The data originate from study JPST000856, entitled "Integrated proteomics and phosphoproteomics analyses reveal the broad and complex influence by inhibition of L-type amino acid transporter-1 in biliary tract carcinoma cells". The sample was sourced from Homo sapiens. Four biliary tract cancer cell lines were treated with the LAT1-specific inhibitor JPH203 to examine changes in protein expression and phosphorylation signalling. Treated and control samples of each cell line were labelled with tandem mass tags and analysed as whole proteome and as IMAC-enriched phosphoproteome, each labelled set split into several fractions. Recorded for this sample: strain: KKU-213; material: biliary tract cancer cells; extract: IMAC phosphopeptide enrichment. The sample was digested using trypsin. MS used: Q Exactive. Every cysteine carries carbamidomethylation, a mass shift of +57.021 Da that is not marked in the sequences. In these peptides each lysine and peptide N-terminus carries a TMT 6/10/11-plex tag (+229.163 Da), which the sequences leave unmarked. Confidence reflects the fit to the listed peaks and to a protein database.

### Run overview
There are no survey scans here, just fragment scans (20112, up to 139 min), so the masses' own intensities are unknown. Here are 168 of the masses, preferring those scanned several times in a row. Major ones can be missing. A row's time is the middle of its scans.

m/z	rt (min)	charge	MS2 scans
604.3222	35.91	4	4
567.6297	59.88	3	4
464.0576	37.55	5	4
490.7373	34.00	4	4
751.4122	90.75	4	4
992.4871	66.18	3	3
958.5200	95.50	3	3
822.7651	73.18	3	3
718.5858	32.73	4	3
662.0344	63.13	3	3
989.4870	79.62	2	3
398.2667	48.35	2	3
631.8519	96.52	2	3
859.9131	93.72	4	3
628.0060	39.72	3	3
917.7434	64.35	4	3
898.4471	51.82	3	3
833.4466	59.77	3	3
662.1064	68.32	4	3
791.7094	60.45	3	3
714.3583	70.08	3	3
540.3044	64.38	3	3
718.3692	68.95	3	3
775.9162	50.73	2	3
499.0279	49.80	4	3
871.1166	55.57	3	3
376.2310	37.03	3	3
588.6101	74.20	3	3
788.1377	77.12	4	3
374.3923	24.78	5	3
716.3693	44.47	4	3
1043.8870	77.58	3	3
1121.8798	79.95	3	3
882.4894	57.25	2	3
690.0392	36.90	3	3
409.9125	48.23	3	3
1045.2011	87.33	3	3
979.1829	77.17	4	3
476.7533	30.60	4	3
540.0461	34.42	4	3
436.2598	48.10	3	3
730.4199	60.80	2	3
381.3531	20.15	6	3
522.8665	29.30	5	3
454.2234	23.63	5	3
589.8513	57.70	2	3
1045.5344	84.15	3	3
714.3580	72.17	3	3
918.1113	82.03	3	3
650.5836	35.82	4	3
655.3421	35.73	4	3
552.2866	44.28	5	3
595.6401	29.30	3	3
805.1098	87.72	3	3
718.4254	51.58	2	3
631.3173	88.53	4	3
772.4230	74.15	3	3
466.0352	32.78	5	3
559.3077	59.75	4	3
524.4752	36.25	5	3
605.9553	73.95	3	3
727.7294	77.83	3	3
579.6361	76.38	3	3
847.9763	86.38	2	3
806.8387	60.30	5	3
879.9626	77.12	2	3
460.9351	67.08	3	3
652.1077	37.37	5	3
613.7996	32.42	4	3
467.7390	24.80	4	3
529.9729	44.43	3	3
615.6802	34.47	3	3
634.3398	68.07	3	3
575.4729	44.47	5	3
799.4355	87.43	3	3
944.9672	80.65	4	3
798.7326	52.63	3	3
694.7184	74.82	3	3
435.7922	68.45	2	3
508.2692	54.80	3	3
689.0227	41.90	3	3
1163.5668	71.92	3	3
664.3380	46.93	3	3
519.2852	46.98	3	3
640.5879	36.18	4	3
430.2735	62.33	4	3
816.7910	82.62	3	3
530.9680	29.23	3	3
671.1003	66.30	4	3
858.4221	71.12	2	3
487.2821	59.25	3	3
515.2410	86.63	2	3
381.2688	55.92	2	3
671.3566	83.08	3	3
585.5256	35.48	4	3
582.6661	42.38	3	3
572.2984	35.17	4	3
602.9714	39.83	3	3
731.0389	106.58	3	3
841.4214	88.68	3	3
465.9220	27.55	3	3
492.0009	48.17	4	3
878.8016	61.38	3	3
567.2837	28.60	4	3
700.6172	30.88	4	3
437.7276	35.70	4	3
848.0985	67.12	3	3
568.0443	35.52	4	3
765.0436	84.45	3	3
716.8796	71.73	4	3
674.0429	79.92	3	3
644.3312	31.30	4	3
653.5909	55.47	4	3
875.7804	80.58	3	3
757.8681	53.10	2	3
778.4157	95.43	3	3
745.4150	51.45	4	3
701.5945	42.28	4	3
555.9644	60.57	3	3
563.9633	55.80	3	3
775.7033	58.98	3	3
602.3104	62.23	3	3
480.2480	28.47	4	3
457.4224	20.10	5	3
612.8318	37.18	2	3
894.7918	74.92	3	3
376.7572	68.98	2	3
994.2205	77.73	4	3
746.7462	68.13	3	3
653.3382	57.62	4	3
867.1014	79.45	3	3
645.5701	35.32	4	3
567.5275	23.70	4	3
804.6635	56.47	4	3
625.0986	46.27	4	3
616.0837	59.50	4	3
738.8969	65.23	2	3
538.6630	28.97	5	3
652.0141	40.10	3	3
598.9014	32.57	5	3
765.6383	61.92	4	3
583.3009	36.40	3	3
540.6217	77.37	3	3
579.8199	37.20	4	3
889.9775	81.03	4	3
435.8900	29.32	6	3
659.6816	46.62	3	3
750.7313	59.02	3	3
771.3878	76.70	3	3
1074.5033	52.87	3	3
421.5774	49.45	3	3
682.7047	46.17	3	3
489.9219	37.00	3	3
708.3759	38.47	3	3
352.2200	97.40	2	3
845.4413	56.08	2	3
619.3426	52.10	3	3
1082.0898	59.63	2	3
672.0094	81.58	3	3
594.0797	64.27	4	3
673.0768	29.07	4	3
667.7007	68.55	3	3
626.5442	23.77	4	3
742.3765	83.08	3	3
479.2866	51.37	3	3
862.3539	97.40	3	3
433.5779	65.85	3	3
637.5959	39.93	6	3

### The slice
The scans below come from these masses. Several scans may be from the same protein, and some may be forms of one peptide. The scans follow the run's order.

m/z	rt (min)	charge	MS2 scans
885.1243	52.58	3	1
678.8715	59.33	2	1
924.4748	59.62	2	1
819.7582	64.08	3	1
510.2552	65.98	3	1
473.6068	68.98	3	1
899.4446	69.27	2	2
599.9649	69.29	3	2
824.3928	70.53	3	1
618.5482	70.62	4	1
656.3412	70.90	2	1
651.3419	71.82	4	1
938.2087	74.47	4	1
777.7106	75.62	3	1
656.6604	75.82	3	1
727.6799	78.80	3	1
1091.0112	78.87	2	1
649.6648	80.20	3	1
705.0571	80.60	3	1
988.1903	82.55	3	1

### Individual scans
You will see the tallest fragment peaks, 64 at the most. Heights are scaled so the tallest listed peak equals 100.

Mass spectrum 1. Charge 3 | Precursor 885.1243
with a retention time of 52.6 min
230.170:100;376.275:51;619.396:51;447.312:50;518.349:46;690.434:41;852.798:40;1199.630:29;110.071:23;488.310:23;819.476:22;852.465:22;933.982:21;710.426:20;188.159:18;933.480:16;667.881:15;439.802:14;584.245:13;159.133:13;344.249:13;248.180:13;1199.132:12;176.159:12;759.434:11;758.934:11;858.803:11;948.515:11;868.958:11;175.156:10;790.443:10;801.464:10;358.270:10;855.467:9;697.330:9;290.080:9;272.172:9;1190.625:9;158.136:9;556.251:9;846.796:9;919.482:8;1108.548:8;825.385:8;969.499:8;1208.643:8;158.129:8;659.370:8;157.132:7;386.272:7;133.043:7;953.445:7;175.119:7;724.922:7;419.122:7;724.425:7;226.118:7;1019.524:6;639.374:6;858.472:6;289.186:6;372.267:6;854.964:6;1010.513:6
Match: RKYS(ph)ASSGGLCEEATAAK (probable); RKYSASS(ph)GGLCEEATAAK (outside chance)
The site of the modification is ambiguous.
Source protein: Mediator of RNA polymerase II transcription subunit 13 (MED13, Q9UHV7)
Identified fragments under the best match: 230.170 tag ion; 376.275 y1; 619.396 y4; 447.312 y2; 518.349 y3; 690.434 y5; 852.798 p-H3PO4 3+ isotope; 488.310 b4-H3PO4 2+; 819.476 y6; 852.465 p-H3PO4 3+; 933.982 b13-H3PO4 2+ isotope; 933.480 b13-H3PO4 2+; 667.881 b9-H3PO4 2+; 948.515 y7; 868.958 b12-H3PO4 2+; 801.464 y6-H2O; 290.080 int(CE); 1108.548 y8; 386.272 b1; 133.043 C(cam) immonium; 724.922 b10-H3PO4 2+ isotope; 419.122 int(CEE); 724.425 b10-H3PO4 2+; 1019.524 b15-H3PO4 2+; 639.374 b8-H3PO4 2+; 372.267 b2 2+

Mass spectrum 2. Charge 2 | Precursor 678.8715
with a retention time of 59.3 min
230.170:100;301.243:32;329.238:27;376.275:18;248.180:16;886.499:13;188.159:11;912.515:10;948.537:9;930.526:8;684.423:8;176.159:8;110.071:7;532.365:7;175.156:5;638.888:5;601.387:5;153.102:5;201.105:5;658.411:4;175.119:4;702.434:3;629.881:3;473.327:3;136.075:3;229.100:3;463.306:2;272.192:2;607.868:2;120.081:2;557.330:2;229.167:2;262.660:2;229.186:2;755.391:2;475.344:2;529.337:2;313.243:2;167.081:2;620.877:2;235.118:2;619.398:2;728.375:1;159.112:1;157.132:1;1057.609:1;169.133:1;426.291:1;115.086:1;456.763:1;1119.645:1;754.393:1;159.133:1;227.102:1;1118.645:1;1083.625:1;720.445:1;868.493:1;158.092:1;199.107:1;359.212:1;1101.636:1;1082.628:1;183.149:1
Match: VPMT(ph)SGVK (favoured); VPMTS(ph)GVK (outside chance)
The site of the modification is ambiguous.
Source protein: Sarcoplasmic/endoplasmic reticulum calcium ATPase 2 (ATP2A2, P16615)
Identified fragments under the best match: 230.170 tag ion; 301.243 a1; 329.238 b1; 376.275 y1; 930.526 y7-H3PO4; 532.365 y3; 601.387 y4-H2O; 702.434 y5-H3PO4; 629.881 p-H3PO4 2+; 557.330 b3; 475.344 y2; 529.337 a3; 619.398 y4; 426.291 b2

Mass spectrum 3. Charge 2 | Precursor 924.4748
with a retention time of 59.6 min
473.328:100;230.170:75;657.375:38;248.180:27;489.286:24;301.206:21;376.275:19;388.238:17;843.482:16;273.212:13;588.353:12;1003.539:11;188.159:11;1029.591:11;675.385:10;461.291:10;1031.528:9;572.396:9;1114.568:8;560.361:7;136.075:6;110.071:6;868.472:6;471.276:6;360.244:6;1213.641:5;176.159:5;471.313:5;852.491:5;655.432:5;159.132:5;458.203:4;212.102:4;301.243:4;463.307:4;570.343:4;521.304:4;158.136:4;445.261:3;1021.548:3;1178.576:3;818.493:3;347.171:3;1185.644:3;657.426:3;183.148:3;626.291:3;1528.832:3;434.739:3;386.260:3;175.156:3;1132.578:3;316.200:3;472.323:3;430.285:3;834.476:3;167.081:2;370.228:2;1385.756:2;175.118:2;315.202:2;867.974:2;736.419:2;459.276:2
Match: ASTVS(ph)PGGYM(ox)VPK (secure)
Source protein: Transcription factor Gibbin (AHDC1, Q5TGY3)
Identified fragments: 473.328 y2; 230.170 tag ion; 657.375 b5-H3PO4; 489.286 b3; 301.206 b1; 376.275 y1; 388.238 b2; 273.212 a1; 588.353 b4; 1029.591 y8-CH4SO; 461.291 a3; 1031.528 b9-H3PO4; 572.396 y3; 560.361 a4; 136.075 Y immonium; 868.472 b8-H3PO4; 471.276 b3-H2O; 360.244 a2; 655.432 y4-CH4SO; 212.102 int(PGG); 570.343 b4-H2O; 1178.576 b10-H3PO4; 818.493 y5-CH4SO; 370.228 b2-H2O

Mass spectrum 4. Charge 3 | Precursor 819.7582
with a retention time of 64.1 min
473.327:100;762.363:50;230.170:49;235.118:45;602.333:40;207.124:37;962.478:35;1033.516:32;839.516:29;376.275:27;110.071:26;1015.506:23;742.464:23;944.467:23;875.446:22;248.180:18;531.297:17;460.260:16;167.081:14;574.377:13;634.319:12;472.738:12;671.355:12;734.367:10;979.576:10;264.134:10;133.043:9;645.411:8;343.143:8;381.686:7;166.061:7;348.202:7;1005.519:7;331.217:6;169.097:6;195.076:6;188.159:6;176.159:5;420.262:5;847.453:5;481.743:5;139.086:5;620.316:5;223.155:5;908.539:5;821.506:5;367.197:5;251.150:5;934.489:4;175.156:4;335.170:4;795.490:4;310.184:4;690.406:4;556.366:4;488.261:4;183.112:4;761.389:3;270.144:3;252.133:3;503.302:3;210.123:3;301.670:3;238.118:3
Match: TEAACLSAPHLAS(ph)PPATPK (secure)
Source protein: Transcription factor Gibbin (AHDC1, Q5TGY3)
Identified fragments: 473.327 y2; 762.363 b5; 230.170 tag ion; 235.118 int(PH); 602.333 b4; 207.124 int(PH-CO); 962.478 b7; 1033.516 b8; 839.516 y6; 376.275 y1; 110.071 H immonium; 1015.506 b8-H2O; 742.464 y5; 944.467 b7-H2O; 875.446 b6; 531.297 b3; 460.260 b2; 574.377 y3; 634.319 b10 2+; 734.367 a5; 979.576 y8-H3PO4; 133.043 C(cam) immonium; 645.411 y4; 348.202 int(PHL); 1005.519 a8; 331.217 b1; 169.097 int(AP); 420.262 y6 2+; 847.453 a6; 223.155 int(HL-CO); 908.539 y7-H3PO4; 821.506 y6-H2O; 367.197 int(PPAT); 251.150 int(HL); 934.489 a7; 556.366 y3-H2O; 270.144 int(PAT); 252.133 int(PAT-H2O); 503.302 a3

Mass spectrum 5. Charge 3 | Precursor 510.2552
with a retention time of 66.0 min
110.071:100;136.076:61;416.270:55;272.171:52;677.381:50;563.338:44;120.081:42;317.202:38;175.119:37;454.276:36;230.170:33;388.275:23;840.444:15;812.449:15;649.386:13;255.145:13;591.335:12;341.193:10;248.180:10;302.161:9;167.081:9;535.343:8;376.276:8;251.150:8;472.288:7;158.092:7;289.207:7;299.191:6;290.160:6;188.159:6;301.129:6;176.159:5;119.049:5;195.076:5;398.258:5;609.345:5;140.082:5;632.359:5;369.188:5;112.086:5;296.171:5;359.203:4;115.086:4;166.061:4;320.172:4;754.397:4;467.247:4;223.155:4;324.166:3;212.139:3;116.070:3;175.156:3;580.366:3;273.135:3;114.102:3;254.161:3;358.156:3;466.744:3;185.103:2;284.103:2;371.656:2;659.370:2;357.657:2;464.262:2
Match: SVFNYHLS(ph)PR (secure)
Source protein: ETS translocation variant 3 (ETV3, P41162)
Identified fragments: 110.071 H immonium; 136.076 Y immonium; 416.270 b2; 272.171 y2; 677.381 b4; 563.338 b3; 120.081 F immonium; 317.202 b1; 175.119 y1; 454.276 y4-H3PO4; 230.170 tag ion; 388.275 a2; 840.444 b5; 812.449 a5; 649.386 a4; 255.145 y2-NH3; 591.335 y5-H3PO4; 341.193 y3-H3PO4; 535.343 a3; 251.150 int(HL); 158.092 y1-NH3; 289.207 a1; 301.129 int(YH); 398.258 b2-H2O; 112.086 R-NH3 immonium; 296.171 y5-H3PO4 2+; 754.397 y6-H3PO4; 223.155 int(HL-CO); 273.135 int(YH-CO); 254.161 y2-H2O; 659.370 b4-H2O

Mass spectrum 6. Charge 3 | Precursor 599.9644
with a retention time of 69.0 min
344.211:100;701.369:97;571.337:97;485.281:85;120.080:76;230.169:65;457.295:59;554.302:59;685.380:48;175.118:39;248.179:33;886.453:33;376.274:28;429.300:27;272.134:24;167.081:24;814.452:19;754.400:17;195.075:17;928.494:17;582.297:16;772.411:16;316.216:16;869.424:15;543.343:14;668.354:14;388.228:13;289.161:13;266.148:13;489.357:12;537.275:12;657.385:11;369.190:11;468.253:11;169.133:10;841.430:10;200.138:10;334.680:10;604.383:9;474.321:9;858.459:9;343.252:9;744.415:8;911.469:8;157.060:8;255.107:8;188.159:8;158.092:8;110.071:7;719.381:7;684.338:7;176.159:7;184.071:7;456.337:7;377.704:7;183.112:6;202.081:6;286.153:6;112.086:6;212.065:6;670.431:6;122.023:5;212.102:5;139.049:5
Match: NLNNSNLFS(ph)PVNR (secure)
Source protein: Nuclear pore complex protein Nup98-Nup96 (NUP98, P52948)
Identified fragments: 344.211 b1; 701.369 y6-H3PO4; 571.337 b3; 485.281 y4; 120.080 F immonium; 230.169 tag ion; 457.295 b2; 554.302 y5-H3PO4; 685.380 b4; 175.118 y1; 886.453 b6; 429.300 a2; 272.134 y2-NH3; 814.452 y7-H3PO4; 754.400 b5-H2O; 928.494 y8-H3PO4; 772.411 b5; 316.216 a1; 869.424 b6-NH3; 543.343 a3; 668.354 b4-NH3; 388.228 y3; 289.161 y2; 657.385 a4; 468.253 y4-NH3; 858.459 a6; 744.415 a5; 158.092 y1-NH3; 184.071 int(NS-H2O); 202.081 int(NS); 112.086 R-NH3 immonium

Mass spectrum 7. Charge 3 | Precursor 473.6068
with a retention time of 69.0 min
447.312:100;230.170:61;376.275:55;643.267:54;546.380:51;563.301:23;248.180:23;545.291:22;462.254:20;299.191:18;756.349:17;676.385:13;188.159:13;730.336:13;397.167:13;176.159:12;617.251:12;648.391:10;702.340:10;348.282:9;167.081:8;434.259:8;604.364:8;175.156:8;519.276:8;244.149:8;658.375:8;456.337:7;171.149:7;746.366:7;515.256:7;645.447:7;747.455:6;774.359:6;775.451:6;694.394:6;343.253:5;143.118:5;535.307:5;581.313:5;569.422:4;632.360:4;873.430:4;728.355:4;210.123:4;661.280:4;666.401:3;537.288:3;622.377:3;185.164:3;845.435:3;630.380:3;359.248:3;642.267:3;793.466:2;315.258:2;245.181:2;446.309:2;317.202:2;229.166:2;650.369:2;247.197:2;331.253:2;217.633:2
Match: S(ph)YTLVVAK (secure)
Source protein: Band 4.1-like protein 2 (EPB41L2, O43491)
Identified fragments: 447.312 y2; 230.170 tag ion; 376.275 y1; 643.267 b3-H2O; 546.380 y3; 563.301 b3-H3PO4; 462.254 b2-H3PO4; 756.349 b4-H2O; 676.385 b4-H3PO4; 397.167 b1; 746.366 a4; 645.447 y4; 774.359 b4; 775.451 b5-H3PO4; 873.430 b5; 661.280 b3; 845.435 a5; 359.248 y1-NH3

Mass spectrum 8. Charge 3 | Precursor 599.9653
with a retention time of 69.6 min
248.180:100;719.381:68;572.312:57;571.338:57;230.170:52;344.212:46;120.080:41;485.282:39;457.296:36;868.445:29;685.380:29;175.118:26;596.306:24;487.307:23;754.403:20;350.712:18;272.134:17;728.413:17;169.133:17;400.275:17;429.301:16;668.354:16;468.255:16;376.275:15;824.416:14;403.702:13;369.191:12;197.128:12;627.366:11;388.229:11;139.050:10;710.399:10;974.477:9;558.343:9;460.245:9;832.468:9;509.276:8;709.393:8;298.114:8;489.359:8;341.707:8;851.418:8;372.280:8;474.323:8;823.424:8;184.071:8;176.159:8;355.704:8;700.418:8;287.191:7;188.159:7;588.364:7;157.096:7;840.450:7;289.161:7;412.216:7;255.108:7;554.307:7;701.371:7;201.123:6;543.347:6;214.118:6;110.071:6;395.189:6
Same precursor as scan 6. A modification may sit on another residue here, which would move the fragments between the two sites. The peaks in common include that scan's b1, b2, b3, b4, y1, y2, y3 and y4.
Match: NLNNS(ph)NLFSPVNR (secure)
Source protein: Nuclear pore complex protein Nup98-Nup96 (NUP98, P52948)
Identified fragments: 719.381 y6; 572.312 y5; 571.338 b3; 230.170 tag ion; 344.212 b1; 120.080 F immonium; 485.282 y4; 457.296 b2; 868.445 b6-H3PO4; 685.380 b4; 175.118 y1; 754.403 b5-H3PO4; 272.134 y2-NH3; 169.133 int(PV-CO); 429.301 a2; 668.354 b4-NH3; 468.255 y4-NH3; 197.128 int(PV); 388.229 y3; 832.468 y7; 289.161 y2; 554.307 b3-NH3; 701.371 y6-H2O; 543.347 a3; 214.118 int(VN)

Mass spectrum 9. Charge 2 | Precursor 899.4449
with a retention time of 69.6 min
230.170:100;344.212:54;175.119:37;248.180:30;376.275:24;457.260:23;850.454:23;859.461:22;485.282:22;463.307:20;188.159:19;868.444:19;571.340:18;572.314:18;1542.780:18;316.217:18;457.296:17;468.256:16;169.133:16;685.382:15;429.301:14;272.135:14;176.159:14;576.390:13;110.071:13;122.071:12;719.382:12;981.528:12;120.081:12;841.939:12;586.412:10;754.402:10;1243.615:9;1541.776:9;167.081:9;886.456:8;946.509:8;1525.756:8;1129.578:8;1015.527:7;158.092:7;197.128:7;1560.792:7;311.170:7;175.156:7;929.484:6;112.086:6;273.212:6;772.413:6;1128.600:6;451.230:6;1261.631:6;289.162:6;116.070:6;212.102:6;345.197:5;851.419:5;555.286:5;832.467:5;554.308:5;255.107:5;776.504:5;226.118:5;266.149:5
Same neutral mass as scan 8, at another charge and at about the same time. Shared peaks include that scan's b3, b4, y1, y2, y4, y5, y6 and y7.
Match: NLNNS(ph)NLFSPVNR (secure)
Source protein: Nuclear pore complex protein Nup98-Nup96 (NUP98, P52948)
Identified fragments: 230.170 tag ion; 344.212 b1; 175.119 y1; 850.454 p-H3PO4 2+; 485.282 y4; 868.444 b6-H3PO4; 571.340 b3; 572.314 y5; 316.217 a1; 457.296 b2; 468.256 y4-NH3; 169.133 int(PV-CO); 685.382 b4; 429.301 a2; 272.135 y2-NH3; 719.382 y6; 981.528 b7-H3PO4; 120.081 F immonium; 754.402 b5-H3PO4; 1243.615 y11-H3PO4; 946.509 y8; 1129.578 y10-H3PO4; 1015.527 y9-H3PO4; 158.092 y1-NH3; 197.128 int(PV); 311.170 int(PVN); 929.484 y8-NH3; 112.086 R-NH3 immonium; 1128.600 b8-H3PO4; 289.162 y2; 555.286 y5-NH3; 832.467 y7; 554.308 b3-NH3

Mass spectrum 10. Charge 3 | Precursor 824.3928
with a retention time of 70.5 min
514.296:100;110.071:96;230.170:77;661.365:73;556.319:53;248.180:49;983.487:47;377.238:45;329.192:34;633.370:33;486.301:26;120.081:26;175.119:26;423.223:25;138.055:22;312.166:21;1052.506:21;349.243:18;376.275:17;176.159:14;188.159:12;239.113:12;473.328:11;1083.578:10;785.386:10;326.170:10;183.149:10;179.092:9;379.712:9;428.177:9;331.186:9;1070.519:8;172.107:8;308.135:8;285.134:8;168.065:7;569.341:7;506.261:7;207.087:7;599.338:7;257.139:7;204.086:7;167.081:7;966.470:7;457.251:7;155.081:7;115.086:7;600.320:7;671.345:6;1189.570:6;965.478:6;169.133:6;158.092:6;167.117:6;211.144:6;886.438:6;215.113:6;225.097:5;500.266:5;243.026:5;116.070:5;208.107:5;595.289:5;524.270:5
Match: FHFPPLDTHS(ph)PTNDVQPGR (probable)
Source protein: ETS translocation variant 3 (ETV3, P41162)
Identified fragments: 514.296 b2; 110.071 H immonium; 230.170 tag ion; 661.365 b3; 556.319 y5; 983.487 y9; 377.238 b1; 329.192 y3; 633.370 a3; 486.301 a2; 120.081 F immonium; 175.119 y1; 423.223 int(PPLD); 312.166 y3-NH3; 1052.506 y10-H3PO4; 349.243 a1; 239.113 int(TH); 1083.578 b7; 785.386 y7; 326.170 int(PLD); 183.149 int(PL-CO); 379.712 b4 2+; 428.177 int(PTND); 331.186 b3 2+; 285.134 int(HF); 257.139 int(HF-CO); 966.470 y9-NH3; 457.251 y4; 155.081 int(PG); 671.345 y6; 1189.570 y11-H3PO4; 965.478 y9-H2O; 158.092 y1-NH3; 211.144 int(PL); 886.438 y8; 215.113 y2-NH3; 595.289 y11-H3PO4 2+; 524.270 int(PPLDT)

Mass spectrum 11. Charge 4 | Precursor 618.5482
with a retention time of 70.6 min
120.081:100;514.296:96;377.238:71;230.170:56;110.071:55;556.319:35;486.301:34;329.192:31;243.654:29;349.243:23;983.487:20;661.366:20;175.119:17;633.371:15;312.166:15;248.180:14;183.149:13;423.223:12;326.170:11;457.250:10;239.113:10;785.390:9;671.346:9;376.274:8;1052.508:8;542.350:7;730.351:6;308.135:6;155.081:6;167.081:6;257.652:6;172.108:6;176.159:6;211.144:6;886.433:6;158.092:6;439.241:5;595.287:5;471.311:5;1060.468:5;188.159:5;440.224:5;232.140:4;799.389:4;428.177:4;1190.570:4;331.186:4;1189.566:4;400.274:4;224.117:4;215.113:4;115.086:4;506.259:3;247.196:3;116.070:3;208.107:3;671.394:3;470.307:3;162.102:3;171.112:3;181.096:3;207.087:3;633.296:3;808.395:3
The same neutral mass as scan 10, at another charge and at about the same time. The peaks in common include that scan's y1, y3, y4, y5, y6, y7, y8 and y9.
Match: FHFPPLDTHS(ph)PTNDVQPGR (secure)
Source protein: ETS translocation variant 3 (ETV3, P41162)
Identified fragments: 120.081 F immonium; 514.296 b2; 377.238 b1; 230.170 tag ion; 110.071 H immonium; 556.319 y5; 486.301 a2; 329.192 y3; 349.243 a1; 983.487 y9; 661.366 b3; 175.119 y1; 633.371 a3; 312.166 y3-NH3; 183.149 int(PL-CO); 423.223 int(PPLD); 326.170 int(PLD); 457.250 y4; 239.113 int(TH); 785.390 y7; 671.346 y6; 1052.508 y10-H3PO4; 155.081 int(PG); 257.652 b2 2+; 211.144 int(PL); 886.433 y8; 158.092 y1-NH3; 439.241 y4-H2O; 595.287 y11-H3PO4 2+; 440.224 y4-NH3; 232.140 y2; 428.177 int(PTND); 1190.570 y11-H3PO4 isotope; 331.186 b3 2+; 1189.566 y11-H3PO4; 215.113 y2-NH3; 808.395 y15-H3PO4 2+

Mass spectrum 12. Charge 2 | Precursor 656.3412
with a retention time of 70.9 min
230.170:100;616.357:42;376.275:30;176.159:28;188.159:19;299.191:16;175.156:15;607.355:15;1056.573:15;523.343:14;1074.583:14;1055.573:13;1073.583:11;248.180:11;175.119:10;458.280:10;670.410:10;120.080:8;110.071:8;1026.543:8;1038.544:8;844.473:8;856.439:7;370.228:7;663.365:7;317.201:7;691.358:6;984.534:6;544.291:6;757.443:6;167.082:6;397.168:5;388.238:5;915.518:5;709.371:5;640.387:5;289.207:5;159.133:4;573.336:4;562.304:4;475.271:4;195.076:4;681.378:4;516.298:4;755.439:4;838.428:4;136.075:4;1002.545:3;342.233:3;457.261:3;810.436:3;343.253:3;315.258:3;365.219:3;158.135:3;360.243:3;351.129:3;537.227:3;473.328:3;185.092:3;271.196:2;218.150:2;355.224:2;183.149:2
Match: S(ph)ASSFFK (secure)
Source protein: 40S small subunit processome assembly factor 1 (FSAF1, Q8NDD1)
Identified fragments: 230.170 tag ion; 376.275 y1; 607.355 p-H3PO4 2+; 523.343 y2; 670.410 y3; 120.080 F immonium; 844.473 y5; 370.228 b2-H3PO4; 691.358 b5-H3PO4; 544.291 b4-H3PO4; 757.443 y4; 397.168 b1; 915.518 y6; 838.428 b6-H3PO4; 457.261 b3-H3PO4; 537.227 b3-H2O

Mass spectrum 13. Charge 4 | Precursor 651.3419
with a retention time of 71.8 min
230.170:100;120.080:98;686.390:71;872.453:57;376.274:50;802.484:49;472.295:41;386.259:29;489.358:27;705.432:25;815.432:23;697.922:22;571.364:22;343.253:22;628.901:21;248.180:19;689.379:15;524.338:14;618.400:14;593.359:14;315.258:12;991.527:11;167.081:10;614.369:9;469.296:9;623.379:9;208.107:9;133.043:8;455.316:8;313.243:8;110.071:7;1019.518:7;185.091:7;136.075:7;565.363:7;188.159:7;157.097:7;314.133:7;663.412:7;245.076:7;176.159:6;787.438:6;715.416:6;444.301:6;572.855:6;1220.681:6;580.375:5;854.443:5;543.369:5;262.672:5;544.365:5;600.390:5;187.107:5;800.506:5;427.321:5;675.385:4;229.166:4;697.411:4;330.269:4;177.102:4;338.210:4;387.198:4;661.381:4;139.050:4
Match: IEVDEGFCS(ph)PKPSEIK (secure)
Source protein: Mediator of RNA polymerase II transcription subunit 13 (MED13, Q9UHV7)
Identified fragments: 230.170 tag ion; 120.080 F immonium; 686.390 b4; 872.453 b6; 376.274 y1; 802.484 y5; 472.295 b2; 489.358 y2; 705.432 y4; 815.432 b5; 571.364 b3; 343.253 b1; 628.901 y7 2+; 618.400 y3; 315.258 a1; 991.527 a7; 167.081 int(PS-H2O); 133.043 C(cam) immonium; 455.316 int(PK); 1019.518 b7; 185.091 int(PS); 157.097 int(PS-CO); 314.133 int(PSE); 663.412 y8-H3PO4 2+; 245.076 int(DE); 787.438 a5; 444.301 a2; 580.375 y6 2+; 854.443 b6-H2O; 543.369 a3; 600.390 y3-H2O; 427.321 int(PK-CO)

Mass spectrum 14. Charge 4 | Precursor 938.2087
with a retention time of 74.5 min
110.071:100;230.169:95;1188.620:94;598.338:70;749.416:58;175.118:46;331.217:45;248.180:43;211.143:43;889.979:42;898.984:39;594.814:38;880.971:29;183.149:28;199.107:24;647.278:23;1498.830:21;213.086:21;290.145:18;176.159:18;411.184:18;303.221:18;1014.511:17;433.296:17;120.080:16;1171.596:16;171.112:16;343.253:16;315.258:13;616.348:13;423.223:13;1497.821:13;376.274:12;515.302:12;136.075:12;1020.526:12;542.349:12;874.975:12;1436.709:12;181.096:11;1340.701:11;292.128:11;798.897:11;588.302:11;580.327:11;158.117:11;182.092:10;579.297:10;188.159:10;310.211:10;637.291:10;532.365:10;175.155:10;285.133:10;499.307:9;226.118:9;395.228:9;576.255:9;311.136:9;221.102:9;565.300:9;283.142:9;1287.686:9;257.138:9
Match: TPSTPQS(ph)QHFYQMPTPDPLVPSKPMEDR (favoured); TPST(ph)PQSQHFYQMPTPDPLVPSKPMEDR (outside chance)
The site of the modification is ambiguous.
Source protein: Mediator of RNA polymerase II transcription subunit 13 (MED13, Q9UHV7)
Identified fragments under the best match: 110.071 H immonium; 230.169 tag ion; 1188.620 y8; 598.338 b4-H2O; 749.416 y11 2+; 175.118 y1; 331.217 b1; 211.143 int(PL); 594.814 y8 2+; 183.149 int(PL-CO); 199.107 int(TP); 647.278 y5; 1498.830 y11 isotope; 213.086 int(PD); 290.145 y2; 411.184 int(PTPD); 303.221 a1; 120.080 F immonium; 1171.596 y8-NH3; 171.112 int(TP-CO); 616.348 b4; 423.223 int(PDPL); 1497.821 y11; 515.302 b3; 136.075 Y immonium; 542.349 int(PSK); 181.096 int(TP-H2O); 292.128 int(YQ); 588.302 b9-H3PO4 2+; 310.211 int(PLV); 637.291 b9 2+; 285.133 int(HF); 226.118 int(PQ); 576.255 int(QHFY); 311.136 int(FY); 283.142 int(FY-CO); 1287.686 y9; 257.138 int(HF-CO)

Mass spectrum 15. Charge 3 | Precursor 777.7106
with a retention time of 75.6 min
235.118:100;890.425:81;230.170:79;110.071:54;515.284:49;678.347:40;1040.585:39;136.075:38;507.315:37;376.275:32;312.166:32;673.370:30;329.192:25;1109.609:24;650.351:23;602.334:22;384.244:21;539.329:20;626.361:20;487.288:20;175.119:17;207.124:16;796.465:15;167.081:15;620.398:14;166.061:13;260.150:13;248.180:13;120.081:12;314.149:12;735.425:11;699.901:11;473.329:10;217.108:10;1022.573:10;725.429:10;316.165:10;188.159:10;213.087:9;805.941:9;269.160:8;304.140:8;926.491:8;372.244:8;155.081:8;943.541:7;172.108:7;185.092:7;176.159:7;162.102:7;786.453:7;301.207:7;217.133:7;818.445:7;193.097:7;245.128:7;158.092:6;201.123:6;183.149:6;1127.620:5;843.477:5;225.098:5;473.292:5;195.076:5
Match: PGMYPDPHS(ph)PFAVSPIPGR (secure)
Source protein: ETS translocation variant 3 (ETV3, P41162)
Identified fragments: 235.118 int(PH); 890.425 b6; 230.170 tag ion; 110.071 H immonium; 515.284 b3; 678.347 b4; 1040.585 y10; 136.075 Y immonium; 312.166 y3-NH3; 329.192 y3; 1109.609 y11-H3PO4; 650.351 a4; 384.244 b2; 539.329 y5; 626.361 y6; 487.288 a3; 175.119 y1; 207.124 int(PH-CO); 796.465 y8; 167.081 int(SP-H2O); 120.081 F immonium; 1022.573 y10-H2O; 725.429 y7; 316.165 int(PFA); 213.087 int(PD); 155.081 int(PG); 943.541 y9; 185.092 int(SP); 217.133 int(PF-CO); 245.128 int(PF); 158.092 y1-NH3

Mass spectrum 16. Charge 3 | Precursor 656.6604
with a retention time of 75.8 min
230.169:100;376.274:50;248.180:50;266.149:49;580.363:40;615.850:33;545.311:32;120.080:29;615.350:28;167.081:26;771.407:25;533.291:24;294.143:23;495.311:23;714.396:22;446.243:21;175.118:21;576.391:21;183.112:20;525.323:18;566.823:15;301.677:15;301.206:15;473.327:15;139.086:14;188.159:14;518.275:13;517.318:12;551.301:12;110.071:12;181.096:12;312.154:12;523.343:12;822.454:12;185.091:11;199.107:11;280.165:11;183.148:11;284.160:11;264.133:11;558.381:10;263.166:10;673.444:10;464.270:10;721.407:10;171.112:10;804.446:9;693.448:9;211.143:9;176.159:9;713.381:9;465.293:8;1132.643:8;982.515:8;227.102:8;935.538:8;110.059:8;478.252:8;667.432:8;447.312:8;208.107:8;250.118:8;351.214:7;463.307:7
Match: AYSPTCS(ph)PTLGFK at M+1 (uncertain); AYSPT(ph)CSPTLGFK at M+1 (outside chance); AYS(ph)PTCSPTLGFK at M+1 (outside chance); AYSPTCSPT(ph)LGFK at M+1 (outside chance)
The site of the modification is ambiguous.
Source protein: Transcription factor Gibbin (AHDC1, Q5TGY3)
Identified fragments under the best match: 230.169 tag ion; 376.274 y1; 580.363 y3; 120.080 F immonium; 533.291 b3-H2O; 301.206 b1; 551.301 b3; 523.343 y2; 464.270 b2; 693.448 y4

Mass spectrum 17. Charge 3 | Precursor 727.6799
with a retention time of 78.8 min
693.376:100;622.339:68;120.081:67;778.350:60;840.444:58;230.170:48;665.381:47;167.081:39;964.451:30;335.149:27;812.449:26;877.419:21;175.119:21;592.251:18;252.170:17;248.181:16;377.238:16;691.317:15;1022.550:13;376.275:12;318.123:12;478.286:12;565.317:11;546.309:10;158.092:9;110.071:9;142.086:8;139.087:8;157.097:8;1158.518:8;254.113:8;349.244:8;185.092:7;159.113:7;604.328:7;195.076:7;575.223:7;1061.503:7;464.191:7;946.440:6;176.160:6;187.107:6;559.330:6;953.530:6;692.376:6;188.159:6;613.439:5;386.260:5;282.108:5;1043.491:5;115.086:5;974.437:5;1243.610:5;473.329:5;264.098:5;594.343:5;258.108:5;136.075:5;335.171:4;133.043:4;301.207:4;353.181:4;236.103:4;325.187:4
Match: FTSGAFLS(ph)PSVSVQECR (secure)
Source protein: Nuclear pore complex protein Nup98-Nup96 (NUP98, P52948)
Identified fragments: 693.376 b5; 622.339 b4; 120.081 F immonium; 778.350 y6; 840.444 b6; 230.170 tag ion; 665.381 a5; 167.081 int(PS-H2O); 964.451 y8; 335.149 y2; 812.449 a6; 877.419 y7; 175.119 y1; 592.251 y4; 377.238 b1; 691.317 y5; 1022.550 b8-H3PO4; 318.123 y2-NH3; 478.286 b2; 565.317 b3; 158.092 y1-NH3; 157.097 int(PS-CO); 349.244 a1; 185.092 int(PS); 159.113 int(SV-CO); 604.328 b4-H2O; 575.223 y4-NH3; 1061.503 y9; 464.191 y3; 946.440 y8-H2O; 187.107 int(SV); 953.530 b7; 1043.491 y9-H2O; 1243.610 y11-H3PO4; 594.343 a4; 258.108 int(QE); 133.043 C(cam) immonium

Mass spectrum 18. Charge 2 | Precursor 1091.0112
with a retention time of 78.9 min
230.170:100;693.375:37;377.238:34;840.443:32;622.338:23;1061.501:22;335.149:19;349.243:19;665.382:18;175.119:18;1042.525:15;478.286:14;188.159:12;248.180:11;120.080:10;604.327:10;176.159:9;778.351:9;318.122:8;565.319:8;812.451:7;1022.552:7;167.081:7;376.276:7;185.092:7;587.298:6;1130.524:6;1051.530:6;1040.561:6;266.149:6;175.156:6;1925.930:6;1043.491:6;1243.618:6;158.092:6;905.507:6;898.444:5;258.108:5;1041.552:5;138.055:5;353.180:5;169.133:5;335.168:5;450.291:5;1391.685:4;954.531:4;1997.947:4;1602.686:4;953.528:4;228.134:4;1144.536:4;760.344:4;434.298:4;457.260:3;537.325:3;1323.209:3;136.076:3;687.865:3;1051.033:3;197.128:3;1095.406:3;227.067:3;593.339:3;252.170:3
Same neutral mass as scan 17, at another charge and at about the same time. Shared peaks include that scan's b4, b5, b6, b7, y1, y2, y6 and y9.
Match: FTSGAFLS(ph)PSVSVQECR (favoured); FTSGAFLSPS(ph)VSVQECR (outside chance)
The site of the modification is ambiguous.
Source protein: Nuclear pore complex protein Nup98-Nup96 (NUP98, P52948)
Identified fragments under the best match: 230.170 tag ion; 693.375 b5; 377.238 b1; 840.443 b6; 622.338 b4; 1061.501 y9; 335.149 y2; 349.243 a1; 665.382 a5; 175.119 y1; 478.286 b2; 120.080 F immonium; 604.327 b4-H2O; 778.351 y6; 318.122 y2-NH3; 565.319 b3; 812.451 a6; 1022.552 b8-H3PO4; 167.081 int(PS-H2O); 185.092 int(PS); 1130.524 y10-H3PO4; 1043.491 y9-H2O; 1243.618 y11-H3PO4; 158.092 y1-NH3; 258.108 int(QE); 450.291 a2; 954.531 b7 isotope; 953.528 b7; 228.134 int(VQ); 760.344 y6-H2O; 537.325 a3

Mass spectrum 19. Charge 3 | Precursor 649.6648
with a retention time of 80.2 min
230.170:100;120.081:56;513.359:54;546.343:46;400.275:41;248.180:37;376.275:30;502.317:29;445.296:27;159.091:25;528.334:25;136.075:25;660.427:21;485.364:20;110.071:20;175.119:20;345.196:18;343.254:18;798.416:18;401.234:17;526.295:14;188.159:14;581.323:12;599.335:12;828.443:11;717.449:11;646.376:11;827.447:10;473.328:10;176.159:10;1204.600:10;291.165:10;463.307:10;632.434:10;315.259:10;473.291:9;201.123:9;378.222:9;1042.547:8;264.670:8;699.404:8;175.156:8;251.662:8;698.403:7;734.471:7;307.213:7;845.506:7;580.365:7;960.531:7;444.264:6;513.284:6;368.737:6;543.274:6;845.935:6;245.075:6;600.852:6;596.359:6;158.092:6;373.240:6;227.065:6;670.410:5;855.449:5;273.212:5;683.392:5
Match: IGIFGQDEDVTS(ph)K (probable); IGIFGQDEDVT(ph)SK (outside chance)
The site of the modification is ambiguous.
Source protein: Sarcoplasmic/endoplasmic reticulum calcium ATPase 2 (ATP2A2, P16615)
Identified fragments under the best match: 230.170 tag ion; 120.081 F immonium; 513.359 b3; 546.343 y3-H3PO4; 400.275 b2; 376.275 y1; 445.296 y2-H3PO4; 660.427 b4; 485.364 a3; 343.254 b1; 717.449 b5; 1204.600 b9; 632.434 a4; 315.259 a1; 845.506 b6; 960.531 b7; 543.274 y2

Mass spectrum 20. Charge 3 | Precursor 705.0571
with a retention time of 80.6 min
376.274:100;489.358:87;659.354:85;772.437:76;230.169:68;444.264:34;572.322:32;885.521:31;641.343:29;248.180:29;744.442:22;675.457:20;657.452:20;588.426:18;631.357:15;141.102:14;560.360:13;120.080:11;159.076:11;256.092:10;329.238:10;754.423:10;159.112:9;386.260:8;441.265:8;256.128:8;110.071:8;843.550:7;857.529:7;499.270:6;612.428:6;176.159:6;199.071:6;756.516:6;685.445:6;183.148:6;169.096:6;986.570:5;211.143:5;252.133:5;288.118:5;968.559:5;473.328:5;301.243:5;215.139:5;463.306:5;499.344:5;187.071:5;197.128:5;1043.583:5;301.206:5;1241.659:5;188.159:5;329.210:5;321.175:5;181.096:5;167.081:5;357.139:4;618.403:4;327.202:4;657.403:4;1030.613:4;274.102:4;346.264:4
Match: VDQSILTGES(ph)VSVIK (favoured); VDQSILTGESVS(ph)VIK (outside chance)
The site of the modification is ambiguous.
Source protein: Sarcoplasmic/endoplasmic reticulum calcium ATPase 2 (ATP2A2, P16615) (or a close relative)
Identified fragments under the best match: 376.274 y1; 489.358 y2; 659.354 b4; 772.437 b5; 230.169 tag ion; 444.264 b2; 572.322 b3; 885.521 b6; 641.343 b4-H2O; 744.442 a5; 675.457 y4; 657.452 y4-H2O; 588.426 y3; 631.357 a4; 159.076 int(TG); 329.238 b1; 754.423 b5-H2O; 843.550 y6-H3PO4; 857.529 a6; 756.516 y5-H2O; 986.570 b7; 288.118 int(TGE); 968.559 b7-H2O; 301.243 a1; 215.139 int(LT); 187.071 int(GE); 197.128 int(LT-H2O); 1043.583 b8; 1241.659 b10-H3PO4

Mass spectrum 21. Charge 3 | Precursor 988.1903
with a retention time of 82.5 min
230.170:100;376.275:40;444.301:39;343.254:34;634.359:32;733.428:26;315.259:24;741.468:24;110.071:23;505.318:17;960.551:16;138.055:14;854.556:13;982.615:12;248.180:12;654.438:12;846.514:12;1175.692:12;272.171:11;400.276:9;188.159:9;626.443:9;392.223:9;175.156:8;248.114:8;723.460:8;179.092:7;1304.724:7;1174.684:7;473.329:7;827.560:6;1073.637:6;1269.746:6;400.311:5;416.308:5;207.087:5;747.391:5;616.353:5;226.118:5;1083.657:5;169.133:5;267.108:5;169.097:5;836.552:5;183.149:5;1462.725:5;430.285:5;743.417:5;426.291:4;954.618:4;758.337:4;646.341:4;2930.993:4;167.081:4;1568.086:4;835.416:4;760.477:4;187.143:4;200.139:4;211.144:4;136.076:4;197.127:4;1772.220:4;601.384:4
Match: ITPLSLQTQGSS(ph)HETLNIVEEK (uncertain); ITPLSLQTQGS(ph)SHETLNIVEEK (uncertain)
The site of the modification is ambiguous.
Source protein: Band 4.1-like protein 2 (EPB41L2, O43491)
Identified fragments under the best match: 230.170 tag ion; 376.275 y1; 444.301 b2; 343.254 b1; 634.359 y3; 733.428 y4; 315.259 a1; 741.468 b5; 110.071 H immonium; 505.318 y2; 960.551 y6; 854.556 b6; 982.615 b7; 654.438 b4; 846.514 y5; 626.443 a4; 723.460 b5-H2O; 1174.684 y8; 1073.637 y7; 416.308 a2; 616.353 y3-H2O; 1083.657 b8; 267.108 int(HE); 183.149 int(PL-CO); 426.291 b2-H2O; 954.618 a7; 211.144 int(PL)

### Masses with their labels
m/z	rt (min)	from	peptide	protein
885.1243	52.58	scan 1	RKYS(ph)ASSGGLCEEATAAK (site uncertain)	MED13
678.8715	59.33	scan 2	VPMT(ph)SGVK (site uncertain)	ATP2A2
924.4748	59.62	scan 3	ASTVS(ph)PGGYM(ox)VPK	AHDC1
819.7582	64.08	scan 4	TEAACLSAPHLAS(ph)PPATPK	AHDC1
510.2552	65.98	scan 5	SVFNYHLS(ph)PR	ETV3
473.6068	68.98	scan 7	S(ph)YTLVVAK	EPB41L2
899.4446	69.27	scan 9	NLNNS(ph)NLFSPVNR	NUP98
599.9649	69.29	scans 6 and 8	NLNNSNLFS(ph)PVNR	NUP98
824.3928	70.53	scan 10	FHFPPLDTHS(ph)PTNDVQPGR	ETV3
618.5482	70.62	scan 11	FHFPPLDTHS(ph)PTNDVQPGR	ETV3
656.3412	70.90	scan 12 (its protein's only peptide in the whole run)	S(ph)ASSFFK	FSAF1 (rests on one peptide)
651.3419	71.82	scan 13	IEVDEGFCS(ph)PKPSEIK	MED13
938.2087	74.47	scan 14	TPSTPQS(ph)QHFYQMPTPDPLVPSKPMEDR (site uncertain)	MED13
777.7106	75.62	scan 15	PGMYPDPHS(ph)PFAVSPIPGR	ETV3
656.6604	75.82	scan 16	AYSPTCS(ph)PTLGFK at M+1 (site uncertain)	AHDC1
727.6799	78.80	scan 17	FTSGAFLS(ph)PSVSVQECR	NUP98
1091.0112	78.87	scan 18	FTSGAFLS(ph)PSVSVQECR (site uncertain)	NUP98
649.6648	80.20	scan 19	IGIFGQDEDVTS(ph)K (site uncertain)	ATP2A2
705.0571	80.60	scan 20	VDQSILTGES(ph)VSVIK (site uncertain)	ATP2A2 (or a close relative)
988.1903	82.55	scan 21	ITPLSLQTQGSS(ph)HETLNIVEEK (site uncertain)	EPB41L2

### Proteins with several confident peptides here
- Scans 1, 13 and 14: 3 peptides of Mediator of RNA polymerase II transcription subunit 13 (MED13, Q9UHV7). These scans cover residues 392-409, 551-578 and 882-897 of its 2174 residues.
- Scans 2, 19 and 20: 3 peptides of Sarcoplasmic/endoplasmic reticulum calcium ATPase 2 (ATP2A2, P16615). These scans cover residues 175-189, 534-541 and 638-650 of its 1042 residues. 1 of the peptides could also come from a close relative.
- Scans 3, 4 and 16: 3 peptides of Transcription factor Gibbin (AHDC1, Q5TGY3). These scans cover residues 1060-1072, 1397-1409 and 1495-1513 of its 1603 residues.
- Scans 5, 10, 11 and 15: 3 peptides of ETS translocation variant 3 (ETV3, P41162). These scans cover residues 150-168, 237-255 and 308-317 of its 512 residues.
- Scans 6, 8, 9, 17 and 18: 2 peptides of Nuclear pore complex protein Nup98-Nup96 (NUP98, P52948). These scans cover residues 604-616 and 1053-1069 of its 1817 residues.
- Scans 7 and 21: 2 peptides of Band 4.1-like protein 2 (EPB41L2, O43491). These scans cover residues 87-94 and 672-693 of its 1005 residues.